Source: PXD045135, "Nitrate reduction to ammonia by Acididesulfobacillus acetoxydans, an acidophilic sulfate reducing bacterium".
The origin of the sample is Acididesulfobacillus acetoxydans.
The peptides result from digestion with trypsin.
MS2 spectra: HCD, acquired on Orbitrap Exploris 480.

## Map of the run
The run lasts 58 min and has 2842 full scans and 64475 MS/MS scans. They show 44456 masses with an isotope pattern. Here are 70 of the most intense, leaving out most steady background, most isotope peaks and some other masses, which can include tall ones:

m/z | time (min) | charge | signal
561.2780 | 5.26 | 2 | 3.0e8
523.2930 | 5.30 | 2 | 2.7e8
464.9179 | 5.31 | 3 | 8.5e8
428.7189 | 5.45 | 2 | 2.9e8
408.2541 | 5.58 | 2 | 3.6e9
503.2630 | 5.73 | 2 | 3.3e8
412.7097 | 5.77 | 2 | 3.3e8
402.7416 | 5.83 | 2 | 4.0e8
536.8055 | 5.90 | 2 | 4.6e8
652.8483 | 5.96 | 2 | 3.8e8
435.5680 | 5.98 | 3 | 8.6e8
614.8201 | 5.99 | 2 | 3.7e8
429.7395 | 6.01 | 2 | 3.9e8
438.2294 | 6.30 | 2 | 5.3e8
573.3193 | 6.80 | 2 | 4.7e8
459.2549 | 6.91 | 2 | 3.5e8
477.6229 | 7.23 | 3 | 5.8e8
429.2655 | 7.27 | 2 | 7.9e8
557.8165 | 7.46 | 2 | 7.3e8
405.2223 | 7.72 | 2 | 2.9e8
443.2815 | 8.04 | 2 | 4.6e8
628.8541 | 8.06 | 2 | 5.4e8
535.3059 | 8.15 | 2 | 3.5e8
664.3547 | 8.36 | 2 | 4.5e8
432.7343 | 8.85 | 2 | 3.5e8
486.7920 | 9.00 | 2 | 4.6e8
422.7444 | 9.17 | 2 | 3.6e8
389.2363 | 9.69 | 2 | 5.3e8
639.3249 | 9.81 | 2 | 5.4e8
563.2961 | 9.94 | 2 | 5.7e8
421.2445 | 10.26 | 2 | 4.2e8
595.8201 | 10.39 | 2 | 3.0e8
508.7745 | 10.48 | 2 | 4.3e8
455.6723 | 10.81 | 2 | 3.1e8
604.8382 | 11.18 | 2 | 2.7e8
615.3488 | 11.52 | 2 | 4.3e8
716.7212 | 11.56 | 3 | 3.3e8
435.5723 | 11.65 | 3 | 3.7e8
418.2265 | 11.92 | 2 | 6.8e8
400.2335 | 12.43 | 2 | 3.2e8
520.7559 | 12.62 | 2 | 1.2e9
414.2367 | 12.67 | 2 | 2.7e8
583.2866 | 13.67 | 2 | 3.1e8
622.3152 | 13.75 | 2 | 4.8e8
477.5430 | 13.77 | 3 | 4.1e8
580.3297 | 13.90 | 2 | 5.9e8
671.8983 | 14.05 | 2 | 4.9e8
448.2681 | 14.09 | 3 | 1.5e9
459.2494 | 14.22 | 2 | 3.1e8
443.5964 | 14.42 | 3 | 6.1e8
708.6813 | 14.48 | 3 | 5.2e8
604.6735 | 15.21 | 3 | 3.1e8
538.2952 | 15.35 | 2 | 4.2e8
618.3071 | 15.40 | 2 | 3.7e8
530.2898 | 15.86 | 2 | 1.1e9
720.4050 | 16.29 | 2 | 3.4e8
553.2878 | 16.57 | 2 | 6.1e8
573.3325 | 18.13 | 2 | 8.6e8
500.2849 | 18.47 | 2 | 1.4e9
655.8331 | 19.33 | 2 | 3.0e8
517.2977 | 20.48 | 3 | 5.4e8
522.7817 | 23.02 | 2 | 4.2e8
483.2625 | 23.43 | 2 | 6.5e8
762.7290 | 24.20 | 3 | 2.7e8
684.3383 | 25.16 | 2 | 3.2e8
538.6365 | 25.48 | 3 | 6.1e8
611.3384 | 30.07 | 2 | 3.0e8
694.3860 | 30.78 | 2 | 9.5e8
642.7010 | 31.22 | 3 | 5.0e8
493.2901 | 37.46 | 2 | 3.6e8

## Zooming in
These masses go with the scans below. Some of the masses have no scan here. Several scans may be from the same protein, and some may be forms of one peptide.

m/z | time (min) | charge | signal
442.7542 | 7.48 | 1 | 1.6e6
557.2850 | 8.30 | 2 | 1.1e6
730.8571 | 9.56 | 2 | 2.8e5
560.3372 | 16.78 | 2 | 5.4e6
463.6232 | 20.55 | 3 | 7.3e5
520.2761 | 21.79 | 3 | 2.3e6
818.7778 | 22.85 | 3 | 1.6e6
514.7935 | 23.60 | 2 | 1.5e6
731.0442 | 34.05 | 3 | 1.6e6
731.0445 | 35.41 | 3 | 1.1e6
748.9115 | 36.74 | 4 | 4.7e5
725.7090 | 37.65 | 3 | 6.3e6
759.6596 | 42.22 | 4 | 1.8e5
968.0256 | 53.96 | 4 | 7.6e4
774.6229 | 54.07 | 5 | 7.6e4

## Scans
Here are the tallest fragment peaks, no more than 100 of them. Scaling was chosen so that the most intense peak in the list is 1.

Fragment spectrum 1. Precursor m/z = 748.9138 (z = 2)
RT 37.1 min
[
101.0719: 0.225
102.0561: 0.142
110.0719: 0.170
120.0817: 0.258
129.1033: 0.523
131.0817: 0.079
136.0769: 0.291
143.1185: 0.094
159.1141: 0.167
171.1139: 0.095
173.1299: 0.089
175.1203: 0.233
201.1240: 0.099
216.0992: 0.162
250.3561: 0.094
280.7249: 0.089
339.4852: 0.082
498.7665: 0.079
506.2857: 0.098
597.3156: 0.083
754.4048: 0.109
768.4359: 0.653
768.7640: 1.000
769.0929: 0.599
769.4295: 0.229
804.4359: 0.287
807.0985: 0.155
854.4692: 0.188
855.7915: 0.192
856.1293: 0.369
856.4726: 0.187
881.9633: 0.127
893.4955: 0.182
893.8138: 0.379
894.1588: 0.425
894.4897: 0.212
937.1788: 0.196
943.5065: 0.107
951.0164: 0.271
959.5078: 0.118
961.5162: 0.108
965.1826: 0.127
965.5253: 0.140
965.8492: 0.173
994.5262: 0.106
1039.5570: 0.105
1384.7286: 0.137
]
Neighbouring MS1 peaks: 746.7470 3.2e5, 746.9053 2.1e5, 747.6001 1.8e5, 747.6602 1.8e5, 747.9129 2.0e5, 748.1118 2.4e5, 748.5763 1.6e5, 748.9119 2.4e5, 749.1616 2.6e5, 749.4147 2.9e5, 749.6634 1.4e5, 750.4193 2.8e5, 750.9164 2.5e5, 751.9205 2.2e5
Call: no reliable match

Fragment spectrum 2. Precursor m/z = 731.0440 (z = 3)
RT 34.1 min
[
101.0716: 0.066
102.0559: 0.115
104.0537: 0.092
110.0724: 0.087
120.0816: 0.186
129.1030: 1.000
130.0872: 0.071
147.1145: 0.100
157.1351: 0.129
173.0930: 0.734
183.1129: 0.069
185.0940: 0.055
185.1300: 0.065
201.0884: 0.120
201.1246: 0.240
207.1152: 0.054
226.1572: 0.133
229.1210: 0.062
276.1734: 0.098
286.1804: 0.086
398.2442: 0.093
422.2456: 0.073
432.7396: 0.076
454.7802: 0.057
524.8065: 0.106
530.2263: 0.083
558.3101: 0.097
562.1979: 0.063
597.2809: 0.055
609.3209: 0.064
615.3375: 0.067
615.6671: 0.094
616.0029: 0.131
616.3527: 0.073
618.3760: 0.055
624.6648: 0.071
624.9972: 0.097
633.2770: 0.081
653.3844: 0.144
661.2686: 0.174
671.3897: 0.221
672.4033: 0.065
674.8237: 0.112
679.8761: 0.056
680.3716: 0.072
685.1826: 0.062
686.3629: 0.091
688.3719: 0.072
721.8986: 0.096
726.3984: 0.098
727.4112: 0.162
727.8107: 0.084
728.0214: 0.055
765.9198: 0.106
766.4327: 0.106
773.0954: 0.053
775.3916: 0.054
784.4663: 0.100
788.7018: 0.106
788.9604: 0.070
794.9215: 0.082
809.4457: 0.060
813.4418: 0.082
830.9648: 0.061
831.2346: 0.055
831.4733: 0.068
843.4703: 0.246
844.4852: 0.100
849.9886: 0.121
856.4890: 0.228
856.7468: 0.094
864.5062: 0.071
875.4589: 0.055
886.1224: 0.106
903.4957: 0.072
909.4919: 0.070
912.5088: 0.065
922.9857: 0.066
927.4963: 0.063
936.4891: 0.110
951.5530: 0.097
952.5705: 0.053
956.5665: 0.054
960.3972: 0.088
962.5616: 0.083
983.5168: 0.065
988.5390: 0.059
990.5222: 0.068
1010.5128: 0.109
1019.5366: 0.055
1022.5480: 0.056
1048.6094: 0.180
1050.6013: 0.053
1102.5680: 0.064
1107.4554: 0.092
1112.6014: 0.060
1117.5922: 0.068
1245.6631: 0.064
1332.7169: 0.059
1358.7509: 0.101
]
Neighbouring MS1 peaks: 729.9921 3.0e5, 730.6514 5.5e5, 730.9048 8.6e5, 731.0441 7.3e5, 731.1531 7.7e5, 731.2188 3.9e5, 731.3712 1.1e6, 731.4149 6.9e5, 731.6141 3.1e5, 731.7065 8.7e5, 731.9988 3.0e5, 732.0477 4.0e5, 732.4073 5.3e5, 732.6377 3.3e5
Call: M(ox)PAMDVPSDFKLPQGFKLPG
Probability correct: 0.50
Other possibilities: MPAM(ox)DVPSDFKLPQGFKLPG (confidence 0.35)
From: Control of competence regulator ComK, YlbF/YmcA (DEACI_0144, A0A8S0W1L7)
Fragment assignments under the best match: 173.0930 (y2 +PG) | 286.1804 (y3 +L) | 618.3760 (y6 +GFK) | 843.4703 (y8 +PQ) | 422.2456 (y8(2+)) | 956.5665 (y9 +L) | 616.3527 (y11(2+) +FK) | 765.9198 (y14(2+) +PSD) | 1022.5480 (y19(2+)) | 562.1979 (b5) | 661.2686 (b6 +V) | 960.3972 (b9 +PSD) | 1107.4554 (b10 +F) | 674.8237 (b12(2+) +KL) | 633.2770 (a6) | 558.3101 (internal PQGFK) | 671.3897 (internal PQGFKL) | 688.3719 (internal PSDFKL) | 101.0716 (Imm-Q) | 104.0537 (Imm-M) | 120.0816 (Imm-F)

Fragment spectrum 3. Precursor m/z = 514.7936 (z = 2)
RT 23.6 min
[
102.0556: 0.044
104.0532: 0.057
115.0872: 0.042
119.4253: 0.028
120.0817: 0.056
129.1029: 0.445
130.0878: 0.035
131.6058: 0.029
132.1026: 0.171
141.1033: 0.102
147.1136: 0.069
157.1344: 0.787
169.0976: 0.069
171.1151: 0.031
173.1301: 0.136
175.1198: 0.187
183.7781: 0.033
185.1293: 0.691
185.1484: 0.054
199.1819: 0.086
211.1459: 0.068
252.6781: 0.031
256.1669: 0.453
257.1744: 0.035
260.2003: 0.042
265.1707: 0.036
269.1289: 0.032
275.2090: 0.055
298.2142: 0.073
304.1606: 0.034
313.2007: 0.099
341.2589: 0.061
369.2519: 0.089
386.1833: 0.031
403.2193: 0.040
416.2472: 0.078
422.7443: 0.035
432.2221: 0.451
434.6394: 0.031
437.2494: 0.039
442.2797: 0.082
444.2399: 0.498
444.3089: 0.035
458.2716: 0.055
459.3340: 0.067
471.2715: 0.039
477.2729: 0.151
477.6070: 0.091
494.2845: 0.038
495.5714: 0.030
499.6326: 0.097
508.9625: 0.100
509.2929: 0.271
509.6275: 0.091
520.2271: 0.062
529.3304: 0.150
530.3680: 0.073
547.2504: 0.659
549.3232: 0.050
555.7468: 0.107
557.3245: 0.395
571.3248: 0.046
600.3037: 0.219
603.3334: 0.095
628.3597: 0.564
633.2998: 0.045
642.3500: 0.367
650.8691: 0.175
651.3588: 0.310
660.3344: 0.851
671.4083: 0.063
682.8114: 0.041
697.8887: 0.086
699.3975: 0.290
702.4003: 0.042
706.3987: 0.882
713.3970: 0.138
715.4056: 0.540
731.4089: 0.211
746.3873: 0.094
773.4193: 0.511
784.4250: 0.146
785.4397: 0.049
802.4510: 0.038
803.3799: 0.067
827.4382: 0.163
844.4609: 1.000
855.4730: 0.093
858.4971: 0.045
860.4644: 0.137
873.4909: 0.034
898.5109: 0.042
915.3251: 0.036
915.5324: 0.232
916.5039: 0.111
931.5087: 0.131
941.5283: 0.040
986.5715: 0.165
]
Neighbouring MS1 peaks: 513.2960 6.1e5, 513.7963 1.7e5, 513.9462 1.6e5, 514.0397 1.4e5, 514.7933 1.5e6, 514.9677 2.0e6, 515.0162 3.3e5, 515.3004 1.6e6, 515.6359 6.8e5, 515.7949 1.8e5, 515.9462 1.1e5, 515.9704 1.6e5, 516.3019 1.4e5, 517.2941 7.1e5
Call: ALALLDGAER
Probability correct: 0.99
From: Putative competence-damage inducible protein (cinA, A0A8S0XCI5)
Fragment assignments: 175.1198 (y1 +R) | 304.1606 (y2 +E) | 432.2221 (y4 +GA) | 547.2504 (y5 +D) | 660.3344 (y6 +L) | 773.4193 (y7 +L) | 844.4609 (y8 +A) | 185.1293 (b2 +AL) | 256.1669 (b3 +A) | 369.2519 (b4 +L) | 157.1344 (a2) | 341.2589 (a4) | 298.2142 (internal LAL) | 102.0556 (Imm-E)
Likely also present: RVGMIAAIERGEKI (3+, m/z 514.97): 132.1026 (y1) | 260.2003 (y2) | 313.2007 (b3) | 444.2399 (b4) | 557.3245 (b5) | 628.3597 (b6) | 699.3975 (b7) | 731.4089 (y6) | 915.5324 (y8) | 941.5283 (b9) | 986.5715 (y9)

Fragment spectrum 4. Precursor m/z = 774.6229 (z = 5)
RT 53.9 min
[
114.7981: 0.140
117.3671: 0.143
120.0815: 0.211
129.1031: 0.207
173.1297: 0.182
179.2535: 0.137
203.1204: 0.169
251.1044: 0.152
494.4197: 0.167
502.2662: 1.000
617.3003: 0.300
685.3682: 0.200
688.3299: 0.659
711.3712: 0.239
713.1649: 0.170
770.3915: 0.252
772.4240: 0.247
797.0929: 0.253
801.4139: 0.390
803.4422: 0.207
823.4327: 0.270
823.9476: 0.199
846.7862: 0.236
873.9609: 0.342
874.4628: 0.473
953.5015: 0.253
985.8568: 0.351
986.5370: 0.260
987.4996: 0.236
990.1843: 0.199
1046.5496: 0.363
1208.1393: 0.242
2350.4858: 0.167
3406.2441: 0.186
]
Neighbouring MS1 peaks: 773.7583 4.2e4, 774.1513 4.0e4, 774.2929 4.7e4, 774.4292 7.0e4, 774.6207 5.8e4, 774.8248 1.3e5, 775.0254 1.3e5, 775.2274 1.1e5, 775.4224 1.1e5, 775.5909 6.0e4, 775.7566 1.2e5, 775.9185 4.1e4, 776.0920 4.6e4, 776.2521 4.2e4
Call: SYIDKARELGEALAQTPEIQSIKAAEAAILADPETR
Probability correct: 0.60
From: Control of competence regulator ComK, YlbF/YmcA (DEACI_0144, A0A8S0W1L7), if the peptide is right
Fragment assignments: 502.2662 (y4) | 617.3003 (y5 +D) | 688.3299 (y6 +A) | 801.4139 (y7 +L) | 251.1044 (b2 +SY) | 823.4327 (b15(2+)) | 873.9609 (b16(2+) +T) | 985.8568 (b28(3+)) | 874.4628 (b16(2+) 13C)

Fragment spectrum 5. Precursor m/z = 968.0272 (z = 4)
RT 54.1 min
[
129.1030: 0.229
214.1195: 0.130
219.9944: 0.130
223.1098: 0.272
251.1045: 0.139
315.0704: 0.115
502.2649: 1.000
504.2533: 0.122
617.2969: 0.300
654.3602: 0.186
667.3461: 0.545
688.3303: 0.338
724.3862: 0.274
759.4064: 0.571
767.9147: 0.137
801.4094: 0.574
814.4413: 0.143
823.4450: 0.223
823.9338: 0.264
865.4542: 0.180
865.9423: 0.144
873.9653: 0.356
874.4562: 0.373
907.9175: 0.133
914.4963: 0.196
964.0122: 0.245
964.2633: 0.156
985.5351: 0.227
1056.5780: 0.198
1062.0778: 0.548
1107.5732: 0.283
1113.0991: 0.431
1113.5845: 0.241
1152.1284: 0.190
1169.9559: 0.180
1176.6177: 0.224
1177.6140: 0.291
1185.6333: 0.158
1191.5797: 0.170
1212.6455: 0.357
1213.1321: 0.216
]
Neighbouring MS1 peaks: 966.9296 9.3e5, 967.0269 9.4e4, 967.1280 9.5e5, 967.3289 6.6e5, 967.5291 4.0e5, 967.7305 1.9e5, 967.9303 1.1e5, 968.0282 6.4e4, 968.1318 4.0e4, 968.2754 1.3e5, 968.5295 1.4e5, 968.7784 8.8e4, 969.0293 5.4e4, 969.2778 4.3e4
Call: SYIDKARELGEALAQTPEIQSIKAAEAAILADPETR
Probability correct: 0.90
From: Control of competence regulator ComK, YlbF/YmcA (DEACI_0144, A0A8S0W1L7)
Fragment assignments: 502.2649 (y4) | 617.2969 (y5 +D) | 688.3303 (y6 +A) | 801.4094 (y7 +L) | 914.4963 (y8 +I) | 985.5351 (y9 +A) | 1056.5780 (y10 +A) | 1185.6333 (y11 +E) | 1062.0778 (y20(2+)) | 1176.6177 (y22(2+) +QT) | 251.1045 (b2 +SY) | 667.3461 (b12(2+)) | 759.4064 (b14(2+) +LA) | 823.4450 (b15(2+) +Q) | 873.9653 (b16(2+) +T) | 1107.5732 (b20(2+)) | 814.4413 (b15-18(2+)) | 865.4542 (b16-17(2+)) | 223.1098 (a2)

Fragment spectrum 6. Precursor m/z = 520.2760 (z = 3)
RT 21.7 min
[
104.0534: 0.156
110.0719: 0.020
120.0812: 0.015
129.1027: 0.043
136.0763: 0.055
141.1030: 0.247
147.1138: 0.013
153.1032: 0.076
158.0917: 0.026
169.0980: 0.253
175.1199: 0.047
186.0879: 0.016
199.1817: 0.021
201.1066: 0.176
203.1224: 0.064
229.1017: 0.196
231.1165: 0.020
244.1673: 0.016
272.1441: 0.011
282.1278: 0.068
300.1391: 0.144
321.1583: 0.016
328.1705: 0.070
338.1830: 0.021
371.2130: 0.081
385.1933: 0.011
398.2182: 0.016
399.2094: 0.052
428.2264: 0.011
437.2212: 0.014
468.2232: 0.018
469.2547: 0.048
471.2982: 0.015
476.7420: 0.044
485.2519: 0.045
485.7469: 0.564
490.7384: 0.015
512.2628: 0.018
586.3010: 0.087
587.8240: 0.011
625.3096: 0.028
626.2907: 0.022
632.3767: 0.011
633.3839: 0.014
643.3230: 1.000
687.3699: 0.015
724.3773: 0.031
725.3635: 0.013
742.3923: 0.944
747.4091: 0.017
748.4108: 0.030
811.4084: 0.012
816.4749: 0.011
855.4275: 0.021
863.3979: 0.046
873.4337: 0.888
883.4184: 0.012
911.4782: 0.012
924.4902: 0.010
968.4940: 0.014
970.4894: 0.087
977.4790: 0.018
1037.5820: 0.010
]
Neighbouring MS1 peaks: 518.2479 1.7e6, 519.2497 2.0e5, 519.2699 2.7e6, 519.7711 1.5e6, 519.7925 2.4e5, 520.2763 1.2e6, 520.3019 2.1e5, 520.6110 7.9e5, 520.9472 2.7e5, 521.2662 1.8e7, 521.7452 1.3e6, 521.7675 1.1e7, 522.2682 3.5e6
Call: NAAQHLLDNIAGGHK
Probability correct: 0.90
From: Control of competence regulator ComK, YlbF/YmcA (DEACI_0144, A0A8S0W1L7)
Fragment assignments: 147.1138 (y1 +K) | 398.2182 (y4 +GGH) | 469.2547 (y5 +A) | 811.4084 (y8 +DNI) | 924.4902 (y9 +L) | 1037.5820 (y10 +L) | 587.8240 (y11(2+) +H) | 687.3699 (y13(2+) +AQ) | 186.0879 (b2 +NA) | 748.4108 (b7) | 977.4790 (b9 +DN) | 129.1027 (y1-18) | 158.0917 (a2) | 110.0719 (Imm-H)
Likely also present: APMVGTFYR (2+, m/z 521.27): 169.0980 (b2) | 175.1199 (y1) | 300.1391 (b3) | 338.1830 (y2) | 399.2094 (b4) | 485.2519 (y3) | 586.3010 (y4) | 643.3230 (y5) | 742.3923 (y6) | 873.4337 (y7) | 970.4894 (y8)

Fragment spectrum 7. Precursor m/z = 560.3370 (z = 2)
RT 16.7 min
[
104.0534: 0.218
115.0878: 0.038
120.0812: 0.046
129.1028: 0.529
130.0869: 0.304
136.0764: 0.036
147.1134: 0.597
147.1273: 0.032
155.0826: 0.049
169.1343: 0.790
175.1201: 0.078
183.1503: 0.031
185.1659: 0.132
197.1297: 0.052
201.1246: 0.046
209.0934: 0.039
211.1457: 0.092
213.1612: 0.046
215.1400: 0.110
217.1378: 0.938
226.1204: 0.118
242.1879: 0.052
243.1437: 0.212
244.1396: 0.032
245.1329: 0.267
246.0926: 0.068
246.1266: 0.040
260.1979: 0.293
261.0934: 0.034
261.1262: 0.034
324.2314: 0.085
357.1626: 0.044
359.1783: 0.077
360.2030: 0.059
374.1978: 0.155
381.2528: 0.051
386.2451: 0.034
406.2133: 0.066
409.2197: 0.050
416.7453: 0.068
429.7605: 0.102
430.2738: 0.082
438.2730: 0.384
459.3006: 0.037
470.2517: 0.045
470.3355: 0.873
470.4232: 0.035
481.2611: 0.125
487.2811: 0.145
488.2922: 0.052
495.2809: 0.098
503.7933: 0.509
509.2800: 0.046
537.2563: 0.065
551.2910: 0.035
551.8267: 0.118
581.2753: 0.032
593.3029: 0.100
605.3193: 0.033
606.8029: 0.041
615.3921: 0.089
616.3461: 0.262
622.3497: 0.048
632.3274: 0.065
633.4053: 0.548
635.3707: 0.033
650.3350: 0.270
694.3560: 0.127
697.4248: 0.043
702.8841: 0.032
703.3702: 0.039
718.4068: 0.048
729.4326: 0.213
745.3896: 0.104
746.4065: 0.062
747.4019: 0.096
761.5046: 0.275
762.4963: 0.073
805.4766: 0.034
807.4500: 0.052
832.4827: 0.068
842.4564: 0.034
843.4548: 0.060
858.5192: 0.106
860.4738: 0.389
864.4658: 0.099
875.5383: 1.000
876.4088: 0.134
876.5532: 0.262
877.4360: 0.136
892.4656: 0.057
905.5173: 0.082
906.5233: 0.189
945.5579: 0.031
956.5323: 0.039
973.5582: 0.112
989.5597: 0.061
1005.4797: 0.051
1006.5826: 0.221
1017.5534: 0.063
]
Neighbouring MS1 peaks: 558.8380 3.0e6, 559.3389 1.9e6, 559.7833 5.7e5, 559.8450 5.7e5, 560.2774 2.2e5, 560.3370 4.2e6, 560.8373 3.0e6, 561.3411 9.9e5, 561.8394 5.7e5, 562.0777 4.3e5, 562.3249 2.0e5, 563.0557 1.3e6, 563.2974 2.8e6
Call: LMNKYPLIK
Probability correct: 0.99
From: Control of competence regulator ComK, YlbF/YmcA (DEACI_0144, A0A8S0W1L7)
Fragment assignments: 147.1134 (y1 +K) | 260.1979 (y2 +I) | 470.3355 (y4 +PL) | 633.4053 (y5 +Y) | 381.2528 (y6(2+) +K) | 875.5383 (y7 +N) | 438.2730 (y7(2+)) | 1006.5826 (y8 +M) | 503.7933 (y8(2+)) | 245.1329 (b2 +LM) | 359.1783 (b3 +N) | 244.1396 (b4(2+) +K) | 650.3350 (b5 +Y) | 374.1978 (b6(2+) +P) | 860.4738 (b7 +L) | 973.5582 (b8 +I) | 487.2811 (b8(2+)) | 129.1028 (y1-18) | 130.0869 (y1-17) | 242.1879 (y2-18) | 858.5192 (y7-17) | 429.7605 (y7-17(2+)) | 989.5597 (y8-17) | 495.2809 (y8-17(2+)) | 632.3274 (b5-18) | 842.4564 (b7-18) | 843.4548 (b7-17) | 956.5323 (b8-17) | 217.1378 (a2) | 832.4827 (a7) | 945.5579 (a8) | 551.8267 (precursor-17(2+)) | 183.1503 (internal PL-28) | 211.1457 (internal PL) | 246.0926 (internal MN) | 261.1262 (internal YP) | 324.2314 (internal PLI) | 406.2133 (internal NKY) | 104.0534 (Imm-M) | 136.0764 (Imm-Y)

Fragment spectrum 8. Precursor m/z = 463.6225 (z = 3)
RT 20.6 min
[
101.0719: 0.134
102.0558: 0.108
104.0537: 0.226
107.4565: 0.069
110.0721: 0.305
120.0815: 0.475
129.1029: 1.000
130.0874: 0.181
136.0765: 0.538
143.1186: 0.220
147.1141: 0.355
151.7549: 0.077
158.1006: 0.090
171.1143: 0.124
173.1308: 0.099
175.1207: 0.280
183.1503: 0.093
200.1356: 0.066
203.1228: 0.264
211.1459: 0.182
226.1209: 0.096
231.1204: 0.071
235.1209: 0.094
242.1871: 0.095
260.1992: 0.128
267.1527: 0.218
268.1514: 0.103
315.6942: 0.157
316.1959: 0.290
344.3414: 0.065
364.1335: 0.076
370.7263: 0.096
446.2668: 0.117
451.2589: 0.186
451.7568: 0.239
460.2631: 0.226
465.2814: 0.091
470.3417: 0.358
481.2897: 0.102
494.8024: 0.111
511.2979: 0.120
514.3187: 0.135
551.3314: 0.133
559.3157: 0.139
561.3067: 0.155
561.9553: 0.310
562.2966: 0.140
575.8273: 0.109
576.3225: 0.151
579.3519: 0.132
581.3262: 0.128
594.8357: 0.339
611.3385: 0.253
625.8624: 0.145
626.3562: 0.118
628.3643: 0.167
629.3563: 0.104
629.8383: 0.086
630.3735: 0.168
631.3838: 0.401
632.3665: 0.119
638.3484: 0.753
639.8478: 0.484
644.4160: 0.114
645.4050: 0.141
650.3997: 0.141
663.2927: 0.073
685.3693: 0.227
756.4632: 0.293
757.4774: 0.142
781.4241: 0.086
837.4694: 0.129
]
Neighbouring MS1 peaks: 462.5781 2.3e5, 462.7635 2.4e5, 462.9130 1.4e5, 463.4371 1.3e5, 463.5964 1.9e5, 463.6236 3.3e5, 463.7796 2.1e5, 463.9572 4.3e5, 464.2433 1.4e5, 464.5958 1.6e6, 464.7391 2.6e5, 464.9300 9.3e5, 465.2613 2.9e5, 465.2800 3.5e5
Relative to scan 7, the neutral mass is about 269.19 Da heavier. The peaks in common include scan 7's y1, y2 and y4. Moved by the same mass: scan 7's b2 to 514.3187 (b4 here), b3 to 628.3643 (b5 here).
Call: IRLMNKYPLIK
Probability correct: 0.99
From: Control of competence regulator ComK, YlbF/YmcA (DEACI_0144, A0A8S0W1L7)
Fragment assignments: 147.1141 (y1 +K) | 260.1992 (y2 +I) | 470.3417 (y4 +PL) | 514.3187 (b4) | 628.3643 (b5 +N) | 756.4632 (b6 +K) | 460.2631 (b7(2+) +Y) | 129.1029 (y1-18) | 130.0874 (y1-17) | 242.1871 (y2-18) | 611.3385 (b5-17) | 451.2589 (b7-18(2+)) | 451.7568 (b7-17(2+)) | 104.0537 (Imm-M) | 136.0765 (Imm-Y)

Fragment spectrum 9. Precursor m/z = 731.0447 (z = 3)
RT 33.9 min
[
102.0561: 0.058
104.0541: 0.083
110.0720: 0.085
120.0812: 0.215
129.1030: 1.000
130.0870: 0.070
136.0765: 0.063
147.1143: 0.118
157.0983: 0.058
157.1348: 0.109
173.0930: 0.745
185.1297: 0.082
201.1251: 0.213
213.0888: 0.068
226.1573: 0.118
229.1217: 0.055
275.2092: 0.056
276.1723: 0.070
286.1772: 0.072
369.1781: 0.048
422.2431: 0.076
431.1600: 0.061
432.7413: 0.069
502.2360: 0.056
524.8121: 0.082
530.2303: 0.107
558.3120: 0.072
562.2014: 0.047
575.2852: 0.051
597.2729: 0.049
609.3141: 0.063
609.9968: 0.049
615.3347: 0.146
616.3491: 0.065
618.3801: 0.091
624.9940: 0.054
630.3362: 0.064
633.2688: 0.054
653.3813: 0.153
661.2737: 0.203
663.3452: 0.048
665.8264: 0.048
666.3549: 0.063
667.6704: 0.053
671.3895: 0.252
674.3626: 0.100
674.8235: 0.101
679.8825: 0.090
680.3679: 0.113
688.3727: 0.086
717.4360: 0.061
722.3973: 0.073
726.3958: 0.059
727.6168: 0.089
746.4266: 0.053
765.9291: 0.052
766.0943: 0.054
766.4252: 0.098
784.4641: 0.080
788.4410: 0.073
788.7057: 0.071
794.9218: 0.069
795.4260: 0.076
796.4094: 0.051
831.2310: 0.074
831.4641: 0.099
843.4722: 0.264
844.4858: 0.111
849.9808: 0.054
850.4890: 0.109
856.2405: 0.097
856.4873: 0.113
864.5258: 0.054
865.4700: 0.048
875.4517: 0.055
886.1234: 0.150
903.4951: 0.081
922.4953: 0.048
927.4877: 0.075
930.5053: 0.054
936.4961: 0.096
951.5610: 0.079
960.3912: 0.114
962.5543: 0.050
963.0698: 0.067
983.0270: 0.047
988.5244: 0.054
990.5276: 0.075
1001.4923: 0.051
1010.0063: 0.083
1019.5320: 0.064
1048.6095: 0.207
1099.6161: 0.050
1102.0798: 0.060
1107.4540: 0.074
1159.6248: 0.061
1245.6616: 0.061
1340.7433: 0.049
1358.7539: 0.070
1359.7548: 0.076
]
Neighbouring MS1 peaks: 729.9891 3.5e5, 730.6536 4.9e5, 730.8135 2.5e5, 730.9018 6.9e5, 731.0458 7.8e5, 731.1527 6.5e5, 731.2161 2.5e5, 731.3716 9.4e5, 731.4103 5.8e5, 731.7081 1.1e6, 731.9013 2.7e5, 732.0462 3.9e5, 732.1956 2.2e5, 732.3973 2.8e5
Call: M(ox)PAMDVPSDFKLPQGFKLPG
Probability correct: 0.50
Other possibilities: MPAM(ox)DVPSDFKLPQGFKLPG (confidence 0.40)
From: Control of competence regulator ComK, YlbF/YmcA (DEACI_0144, A0A8S0W1L7)
Fragment assignments under the best match: 173.0930 (y2 +PG) | 286.1772 (y3 +L) | 746.4266 (y7) | 843.4722 (y8 +P) | 422.2431 (y8(2+)) | 765.9291 (y14(2+)) | 562.2014 (b5) | 661.2737 (b6 +V) | 960.3912 (b9 +PSD) | 1107.4540 (b10 +F) | 674.8235 (b12(2+) +KL) | 1010.0063 (b18(2+)) | 597.2729 (b6-64) | 665.8264 (b12-18(2+)) | 1001.4923 (b18-17(2+)) | 575.2852 (internal PSDFK) | 671.3895 (internal PQGFKL) | 688.3727 (internal PSDFKL) | 104.0541 (Imm-M) | 120.0812 (Imm-F)

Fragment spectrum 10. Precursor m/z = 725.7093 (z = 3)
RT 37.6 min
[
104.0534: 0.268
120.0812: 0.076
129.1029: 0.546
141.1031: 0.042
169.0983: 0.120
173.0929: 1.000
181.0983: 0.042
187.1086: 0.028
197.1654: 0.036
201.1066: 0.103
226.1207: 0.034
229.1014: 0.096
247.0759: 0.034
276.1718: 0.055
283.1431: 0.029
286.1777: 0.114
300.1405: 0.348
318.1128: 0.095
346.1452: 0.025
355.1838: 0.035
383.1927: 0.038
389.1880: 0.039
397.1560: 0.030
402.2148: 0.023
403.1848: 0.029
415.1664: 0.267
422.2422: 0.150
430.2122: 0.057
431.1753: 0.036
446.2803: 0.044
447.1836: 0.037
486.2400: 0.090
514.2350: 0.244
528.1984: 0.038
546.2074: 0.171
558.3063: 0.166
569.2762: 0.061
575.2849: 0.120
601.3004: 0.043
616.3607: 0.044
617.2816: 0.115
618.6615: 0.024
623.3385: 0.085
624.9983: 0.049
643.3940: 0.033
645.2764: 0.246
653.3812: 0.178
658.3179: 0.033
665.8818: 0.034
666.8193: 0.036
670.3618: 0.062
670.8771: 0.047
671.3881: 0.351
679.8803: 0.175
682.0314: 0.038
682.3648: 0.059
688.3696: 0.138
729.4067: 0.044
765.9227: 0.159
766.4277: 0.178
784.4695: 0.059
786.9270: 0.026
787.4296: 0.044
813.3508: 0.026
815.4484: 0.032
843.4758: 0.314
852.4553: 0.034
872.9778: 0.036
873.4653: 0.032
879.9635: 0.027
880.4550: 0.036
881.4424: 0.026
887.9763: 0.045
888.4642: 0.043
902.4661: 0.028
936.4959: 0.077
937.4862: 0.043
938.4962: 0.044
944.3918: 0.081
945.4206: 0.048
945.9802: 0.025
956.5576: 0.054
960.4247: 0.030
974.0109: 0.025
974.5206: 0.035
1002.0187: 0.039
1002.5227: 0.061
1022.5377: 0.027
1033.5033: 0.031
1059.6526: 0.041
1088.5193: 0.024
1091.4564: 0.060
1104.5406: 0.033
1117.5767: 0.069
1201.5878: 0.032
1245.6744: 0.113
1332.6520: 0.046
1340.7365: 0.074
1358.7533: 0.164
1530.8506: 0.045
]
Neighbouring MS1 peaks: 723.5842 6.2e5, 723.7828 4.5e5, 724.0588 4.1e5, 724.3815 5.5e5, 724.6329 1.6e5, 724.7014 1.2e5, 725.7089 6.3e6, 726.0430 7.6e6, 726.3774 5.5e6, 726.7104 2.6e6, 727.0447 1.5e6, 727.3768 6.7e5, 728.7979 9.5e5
Call: MPAMDVPSDFKLPQGFKLPG
Probability correct: 0.99
From: Control of competence regulator ComK, YlbF/YmcA (DEACI_0144, A0A8S0W1L7)
Fragment assignments: 173.0929 (y2 +PG) | 286.1777 (y3 +L) | 843.4758 (y8) | 422.2422 (y8(2+)) | 956.5576 (y9 +L) | 616.3607 (y11(2+) +FK) | 1530.8506 (y14 +PSD) | 765.9227 (y14(2+)) | 815.4484 (y15(2+) +V) | 872.9778 (y16(2+) +D) | 938.4962 (y17(2+) +M) | 974.0109 (y18(2+) +A) | 1022.5377 (y19(2+) +P) | 682.0314 (y19(3+)) | 229.1014 (b2 +MP) | 300.1405 (b3 +A) | 431.1753 (b4 +M) | 546.2074 (b5 +D) | 645.2764 (b6 +V) | 944.3918 (b9 +PSD) | 1091.4564 (b10 +F) | 1332.6520 (b12 +KL) | 666.8193 (b12(2+)) | 1002.0187 (b18(2+)) | 729.4067 (y7-17) | 528.1984 (b5-18) | 658.3179 (b12-17(2+)) | 201.1066 (a2) | 403.1848 (a4) | 617.2816 (a6) | 141.1031 (internal PA-28) | 169.0983 (internal PA) | 226.1207 (internal PQ) | 247.0759 (internal MD) | 276.1718 (internal FK) | 283.1431 (internal PQG) | 318.1128 (internal AMD) | 346.1452 (internal MDV) | 415.1664 (internal PAMD) | 430.2122 (internal PQGF) | 446.2803 (internal GFKL) | 514.2350 (internal PAMDV) | 558.3063 (internal PQGFK) | 575.2849 (internal PSDFK) | 671.3881 (internal PQGFKL) | 688.3696 (internal PSDFKL) | 104.0534 (Imm-M) | 120.0812 (Imm-F) | 682.3648 (y19(3+) 13C) | 766.4277 (y14(2+) 13C) | 974.5206 (y18(2+) 13C) | 1002.5227 (b18(2+) 13C)

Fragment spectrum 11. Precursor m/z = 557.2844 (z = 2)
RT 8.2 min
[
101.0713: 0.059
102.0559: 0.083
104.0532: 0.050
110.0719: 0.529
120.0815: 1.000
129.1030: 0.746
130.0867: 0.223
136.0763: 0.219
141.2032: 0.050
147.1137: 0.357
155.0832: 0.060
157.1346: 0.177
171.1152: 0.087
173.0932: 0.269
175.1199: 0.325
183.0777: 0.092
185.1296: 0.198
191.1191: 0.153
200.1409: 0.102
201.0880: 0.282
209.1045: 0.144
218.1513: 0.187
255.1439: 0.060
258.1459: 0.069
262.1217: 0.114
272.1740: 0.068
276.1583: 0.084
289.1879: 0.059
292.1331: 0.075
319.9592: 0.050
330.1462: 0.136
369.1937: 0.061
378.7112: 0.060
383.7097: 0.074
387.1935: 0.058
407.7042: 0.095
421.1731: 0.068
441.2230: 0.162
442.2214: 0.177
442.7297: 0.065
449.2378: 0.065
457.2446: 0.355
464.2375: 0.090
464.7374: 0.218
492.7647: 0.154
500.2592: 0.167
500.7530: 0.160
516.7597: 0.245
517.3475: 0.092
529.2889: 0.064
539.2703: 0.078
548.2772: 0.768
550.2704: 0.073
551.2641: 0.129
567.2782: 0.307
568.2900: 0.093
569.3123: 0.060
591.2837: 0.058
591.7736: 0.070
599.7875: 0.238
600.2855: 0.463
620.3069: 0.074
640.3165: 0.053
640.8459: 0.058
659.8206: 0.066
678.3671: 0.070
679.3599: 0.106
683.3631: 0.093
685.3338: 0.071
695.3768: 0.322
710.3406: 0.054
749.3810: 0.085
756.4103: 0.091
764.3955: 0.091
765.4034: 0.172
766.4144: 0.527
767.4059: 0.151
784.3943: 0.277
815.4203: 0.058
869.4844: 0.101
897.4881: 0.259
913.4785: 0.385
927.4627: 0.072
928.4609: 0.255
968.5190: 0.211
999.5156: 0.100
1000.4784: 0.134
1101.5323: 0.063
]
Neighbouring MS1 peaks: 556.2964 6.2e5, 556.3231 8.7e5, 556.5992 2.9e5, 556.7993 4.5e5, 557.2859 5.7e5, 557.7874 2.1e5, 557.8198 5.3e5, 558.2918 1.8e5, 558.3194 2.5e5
Call: EAFAKYQEK
Probability correct: 0.99
From: Control of competence regulator ComK, YlbF/YmcA (DEACI_0144, A0A8S0W1L7)
Fragment assignments: 147.1137 (y1 +K) | 276.1583 (y2 +E) | 567.2782 (y4 +YQ) | 695.3768 (y5 +K) | 766.4144 (y6 +A) | 383.7097 (y6(2+)) | 913.4785 (y7 +F) | 457.2446 (y7(2+)) | 492.7647 (y8(2+) +A) | 201.0880 (b2 +EA) | 129.1030 (y1-18) | 130.0867 (y1-17) | 258.1459 (y2-18) | 387.1935 (y3-17) | 749.3810 (y6-17) | 183.0777 (b2-18) | 330.1462 (b3-18) | 102.0559 (a1) | 173.0932 (a2) | 548.2772 (precursor-18(2+)) | 421.1731 (internal YQE) | 101.0713 (Imm-Q) | 120.0815 (Imm-F) | 136.0763 (Imm-Y)
Likely also present: DVERGQVLAK (2+, m/z 557.82): 218.1513 (y2) | 685.3338 (b6) | 784.3943 (b7) | 897.4881 (b8) | 968.5190 (b9)

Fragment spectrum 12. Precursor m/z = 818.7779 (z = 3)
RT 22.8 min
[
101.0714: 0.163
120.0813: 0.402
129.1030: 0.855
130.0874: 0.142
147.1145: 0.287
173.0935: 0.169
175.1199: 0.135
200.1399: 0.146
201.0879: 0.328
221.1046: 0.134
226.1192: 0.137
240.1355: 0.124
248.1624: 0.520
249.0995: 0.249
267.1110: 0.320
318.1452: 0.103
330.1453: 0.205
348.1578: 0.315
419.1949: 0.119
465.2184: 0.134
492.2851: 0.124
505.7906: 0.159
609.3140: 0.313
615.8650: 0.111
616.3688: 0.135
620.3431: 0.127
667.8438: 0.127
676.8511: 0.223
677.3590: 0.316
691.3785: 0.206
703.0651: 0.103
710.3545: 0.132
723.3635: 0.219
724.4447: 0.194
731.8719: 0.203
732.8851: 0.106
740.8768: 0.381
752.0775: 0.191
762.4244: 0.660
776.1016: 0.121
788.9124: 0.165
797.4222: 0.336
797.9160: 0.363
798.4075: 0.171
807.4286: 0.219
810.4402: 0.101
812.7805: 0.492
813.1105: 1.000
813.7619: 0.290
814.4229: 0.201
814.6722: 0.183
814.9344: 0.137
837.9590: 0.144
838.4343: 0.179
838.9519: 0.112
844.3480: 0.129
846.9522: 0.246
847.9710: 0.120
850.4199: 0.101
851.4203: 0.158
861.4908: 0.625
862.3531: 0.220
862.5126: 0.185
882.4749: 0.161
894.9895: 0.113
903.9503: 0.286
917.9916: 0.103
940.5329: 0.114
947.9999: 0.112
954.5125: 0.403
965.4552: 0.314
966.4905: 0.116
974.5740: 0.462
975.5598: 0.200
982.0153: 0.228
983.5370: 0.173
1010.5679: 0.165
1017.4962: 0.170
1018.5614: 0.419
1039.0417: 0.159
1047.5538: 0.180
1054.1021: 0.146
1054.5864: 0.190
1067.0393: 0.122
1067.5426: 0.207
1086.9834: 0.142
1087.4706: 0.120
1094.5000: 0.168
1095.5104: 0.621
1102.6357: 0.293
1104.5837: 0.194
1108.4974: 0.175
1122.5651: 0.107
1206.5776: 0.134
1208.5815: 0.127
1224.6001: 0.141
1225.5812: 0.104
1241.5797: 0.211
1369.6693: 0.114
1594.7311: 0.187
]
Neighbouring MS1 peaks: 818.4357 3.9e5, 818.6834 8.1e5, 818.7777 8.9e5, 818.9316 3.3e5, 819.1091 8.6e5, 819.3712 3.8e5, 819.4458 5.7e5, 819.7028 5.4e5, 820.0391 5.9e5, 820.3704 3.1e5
Relative to scan 11, the neutral mass is about 1340.76 Da heavier. Recurring here: that scan's b2 and y1. Shifted by that mass, divided by the ion's charge: that scan's y6(2+) to 1054.1021 (y18(2+) here).
Call: EAFAKYQEKEKQLVAAQMITK
Probability correct: 0.99
From: Control of competence regulator ComK, YlbF/YmcA (DEACI_0144, A0A8S0W1L7)
Fragment assignments: 147.1145 (y1 +K) | 248.1624 (y2 +T) | 492.2851 (y4 +MI) | 620.3431 (y5 +Q) | 691.3785 (y6 +A) | 762.4244 (y7 +A) | 861.4908 (y8 +V) | 974.5740 (y9 +L) | 1102.6357 (y10 +Q) | 615.8650 (y11(2+) +K) | 954.5125 (y16(2+)) | 1018.5614 (y17(2+) +K) | 1054.1021 (y18(2+) +A) | 703.0651 (y18(3+)) | 201.0879 (b2 +EA) | 348.1578 (b3 +F) | 419.1949 (b4 +A) | 710.3545 (b6 +KY) | 1224.6001 (b10) | 676.8511 (b11(2+) +K) | 740.8768 (b12(2+) +Q) | 797.4222 (b13(2+) +L) | 846.9522 (b14(2+) +V) | 882.4749 (b15(2+) +A) | 917.9916 (b16(2+) +A) | 982.0153 (b17(2+) +Q) | 1047.5538 (b18(2+) +M) | 129.1030 (y1-18) | 130.0874 (y1-17) | 330.1453 (b3-18) | 1206.5776 (b10-18) | 667.8438 (b11-18(2+)) | 731.8719 (b12-18(2+)) | 788.9124 (b13-17(2+)) | 837.9590 (b14-18(2+)) | 838.4343 (b14-17(2+)) | 1039.0417 (b18-17(2+)) | 173.0935 (a2) | 812.7805 (precursor-18(3+)) | 813.1105 (precursor-17(3+)) | 200.1399 (internal AK) | 101.0714 (Imm-Q) | 120.0813 (Imm-F) | 616.3688 (y11(2+) 13C) | 677.3590 (b11(2+) 13C)
Likely also present: EHPGYFMPQQFENGANPEAHR (3+, m/z 819.37): 175.1199 (y1) | 267.1110 (b2) | 609.3140 (y5) | 851.4203 (y8) | 965.4552 (y9) | 1087.4706 (b9) | 1094.5000 (y10) | 1241.5797 (y11)

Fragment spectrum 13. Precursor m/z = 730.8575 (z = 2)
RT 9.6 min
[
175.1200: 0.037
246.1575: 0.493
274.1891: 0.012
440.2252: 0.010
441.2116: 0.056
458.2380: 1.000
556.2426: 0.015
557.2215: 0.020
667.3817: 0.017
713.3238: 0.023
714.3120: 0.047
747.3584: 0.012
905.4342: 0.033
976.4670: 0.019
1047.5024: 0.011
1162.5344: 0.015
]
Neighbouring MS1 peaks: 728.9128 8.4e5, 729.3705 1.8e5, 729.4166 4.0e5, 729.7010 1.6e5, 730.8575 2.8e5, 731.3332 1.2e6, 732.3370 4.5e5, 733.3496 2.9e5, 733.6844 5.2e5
Call: AVQDAAGTAESGEVR
Probability correct: 0.90
From: 2Fe-2S ferredoxin-type iron-sulfur binding domain protein (DEACI_1142, A0A8S0W7B9)
Fragment assignments: 175.1200 (y1 +R) | 274.1891 (y2 +V) | 747.3584 (y7) | 905.4342 (y9 +GT) | 976.4670 (y10 +A) | 1047.5024 (y11 +A) | 1162.5344 (y12 +D)

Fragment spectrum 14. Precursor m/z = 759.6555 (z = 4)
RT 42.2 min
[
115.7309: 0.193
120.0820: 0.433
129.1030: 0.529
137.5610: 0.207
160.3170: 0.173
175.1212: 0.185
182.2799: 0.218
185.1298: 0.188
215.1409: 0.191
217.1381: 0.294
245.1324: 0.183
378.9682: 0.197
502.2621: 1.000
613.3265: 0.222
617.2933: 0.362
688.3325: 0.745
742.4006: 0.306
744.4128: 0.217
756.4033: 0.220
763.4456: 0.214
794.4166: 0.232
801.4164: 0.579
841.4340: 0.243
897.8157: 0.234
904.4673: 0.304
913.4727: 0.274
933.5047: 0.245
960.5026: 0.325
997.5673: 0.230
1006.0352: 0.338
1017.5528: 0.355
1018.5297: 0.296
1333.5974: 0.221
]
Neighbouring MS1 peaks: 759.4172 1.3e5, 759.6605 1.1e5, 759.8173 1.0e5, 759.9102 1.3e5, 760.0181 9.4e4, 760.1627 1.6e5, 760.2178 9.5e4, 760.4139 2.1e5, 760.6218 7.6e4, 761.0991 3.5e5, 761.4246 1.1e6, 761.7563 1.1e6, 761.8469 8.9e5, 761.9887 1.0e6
Against scan 5, this peptide measures about 833.49 Da lighter. The peaks in common include that scan's y4, y5, y6 and y7.
Call: ELGEALAQTPEIQSIKAAEAAILADPETR
Probability correct: 0.90
From: Control of competence regulator ComK, YlbF/YmcA (DEACI_0144, A0A8S0W1L7)
Fragment assignments: 175.1212 (y1 +R) | 502.2621 (y4 +PET) | 617.2933 (y5 +D) | 688.3325 (y6 +A) | 801.4164 (y7 +L) | 613.3265 (b6) | 913.4727 (b9 +AQT) | 794.4166 (b8-18) | 215.1409 (a2)

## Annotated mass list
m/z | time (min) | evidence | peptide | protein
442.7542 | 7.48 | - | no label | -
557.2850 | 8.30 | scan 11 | EAFAKYQEK | Control of competence regulator ComK, YlbF/YmcA (A0A8S0W1L7)
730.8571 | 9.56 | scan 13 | AVQDAAGTAESGEVR | 2Fe-2S ferredoxin-type iron-sulfur binding domain protein (A0A8S0W7B9)
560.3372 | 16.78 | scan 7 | LMNKYPLIK | Control of competence regulator ComK, YlbF/YmcA (A0A8S0W1L7)
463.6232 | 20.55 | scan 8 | IRLMNKYPLIK | Control of competence regulator ComK, YlbF/YmcA (A0A8S0W1L7)
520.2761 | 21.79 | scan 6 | NAAQHLLDNIAGGHK | Control of competence regulator ComK, YlbF/YmcA (A0A8S0W1L7)
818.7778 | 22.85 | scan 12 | EAFAKYQEKEKQLVAAQMITK | Control of competence regulator ComK, YlbF/YmcA (A0A8S0W1L7)
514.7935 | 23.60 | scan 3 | ALALLDGAER | cinA
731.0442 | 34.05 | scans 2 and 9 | M(ox)PAMDVPSDFKLPQGFKLPG (site uncertain) | Control of competence regulator ComK, YlbF/YmcA (A0A8S0W1L7)
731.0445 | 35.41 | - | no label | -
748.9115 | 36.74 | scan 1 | no label | -
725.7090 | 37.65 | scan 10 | MPAMDVPSDFKLPQGFKLPG | Control of competence regulator ComK, YlbF/YmcA (A0A8S0W1L7)
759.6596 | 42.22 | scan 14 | ELGEALAQTPEIQSIKAAEAAILADPETR | Control of competence regulator ComK, YlbF/YmcA (A0A8S0W1L7)
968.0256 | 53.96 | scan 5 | SYIDKARELGEALAQTPEIQSIKAAEAAILADPETR | Control of competence regulator ComK, YlbF/YmcA (A0A8S0W1L7)
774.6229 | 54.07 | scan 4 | SYIDKARELGEALAQTPEIQSIKAAEAAILADPETR (uncertain) | Control of competence regulator ComK, YlbF/YmcA (A0A8S0W1L7), if the peptide is right

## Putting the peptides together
- Scans 2, 5, 6, 7, 8, 9, 10, 11, 12 and 14: 8 peptides of Control of competence regulator ComK, YlbF/YmcA (DEACI_0144, A0A8S0W1L7). These scans cover residues 2-58, 73-83 and 124-158 of its 158 residues. Scan 4 may belong here too.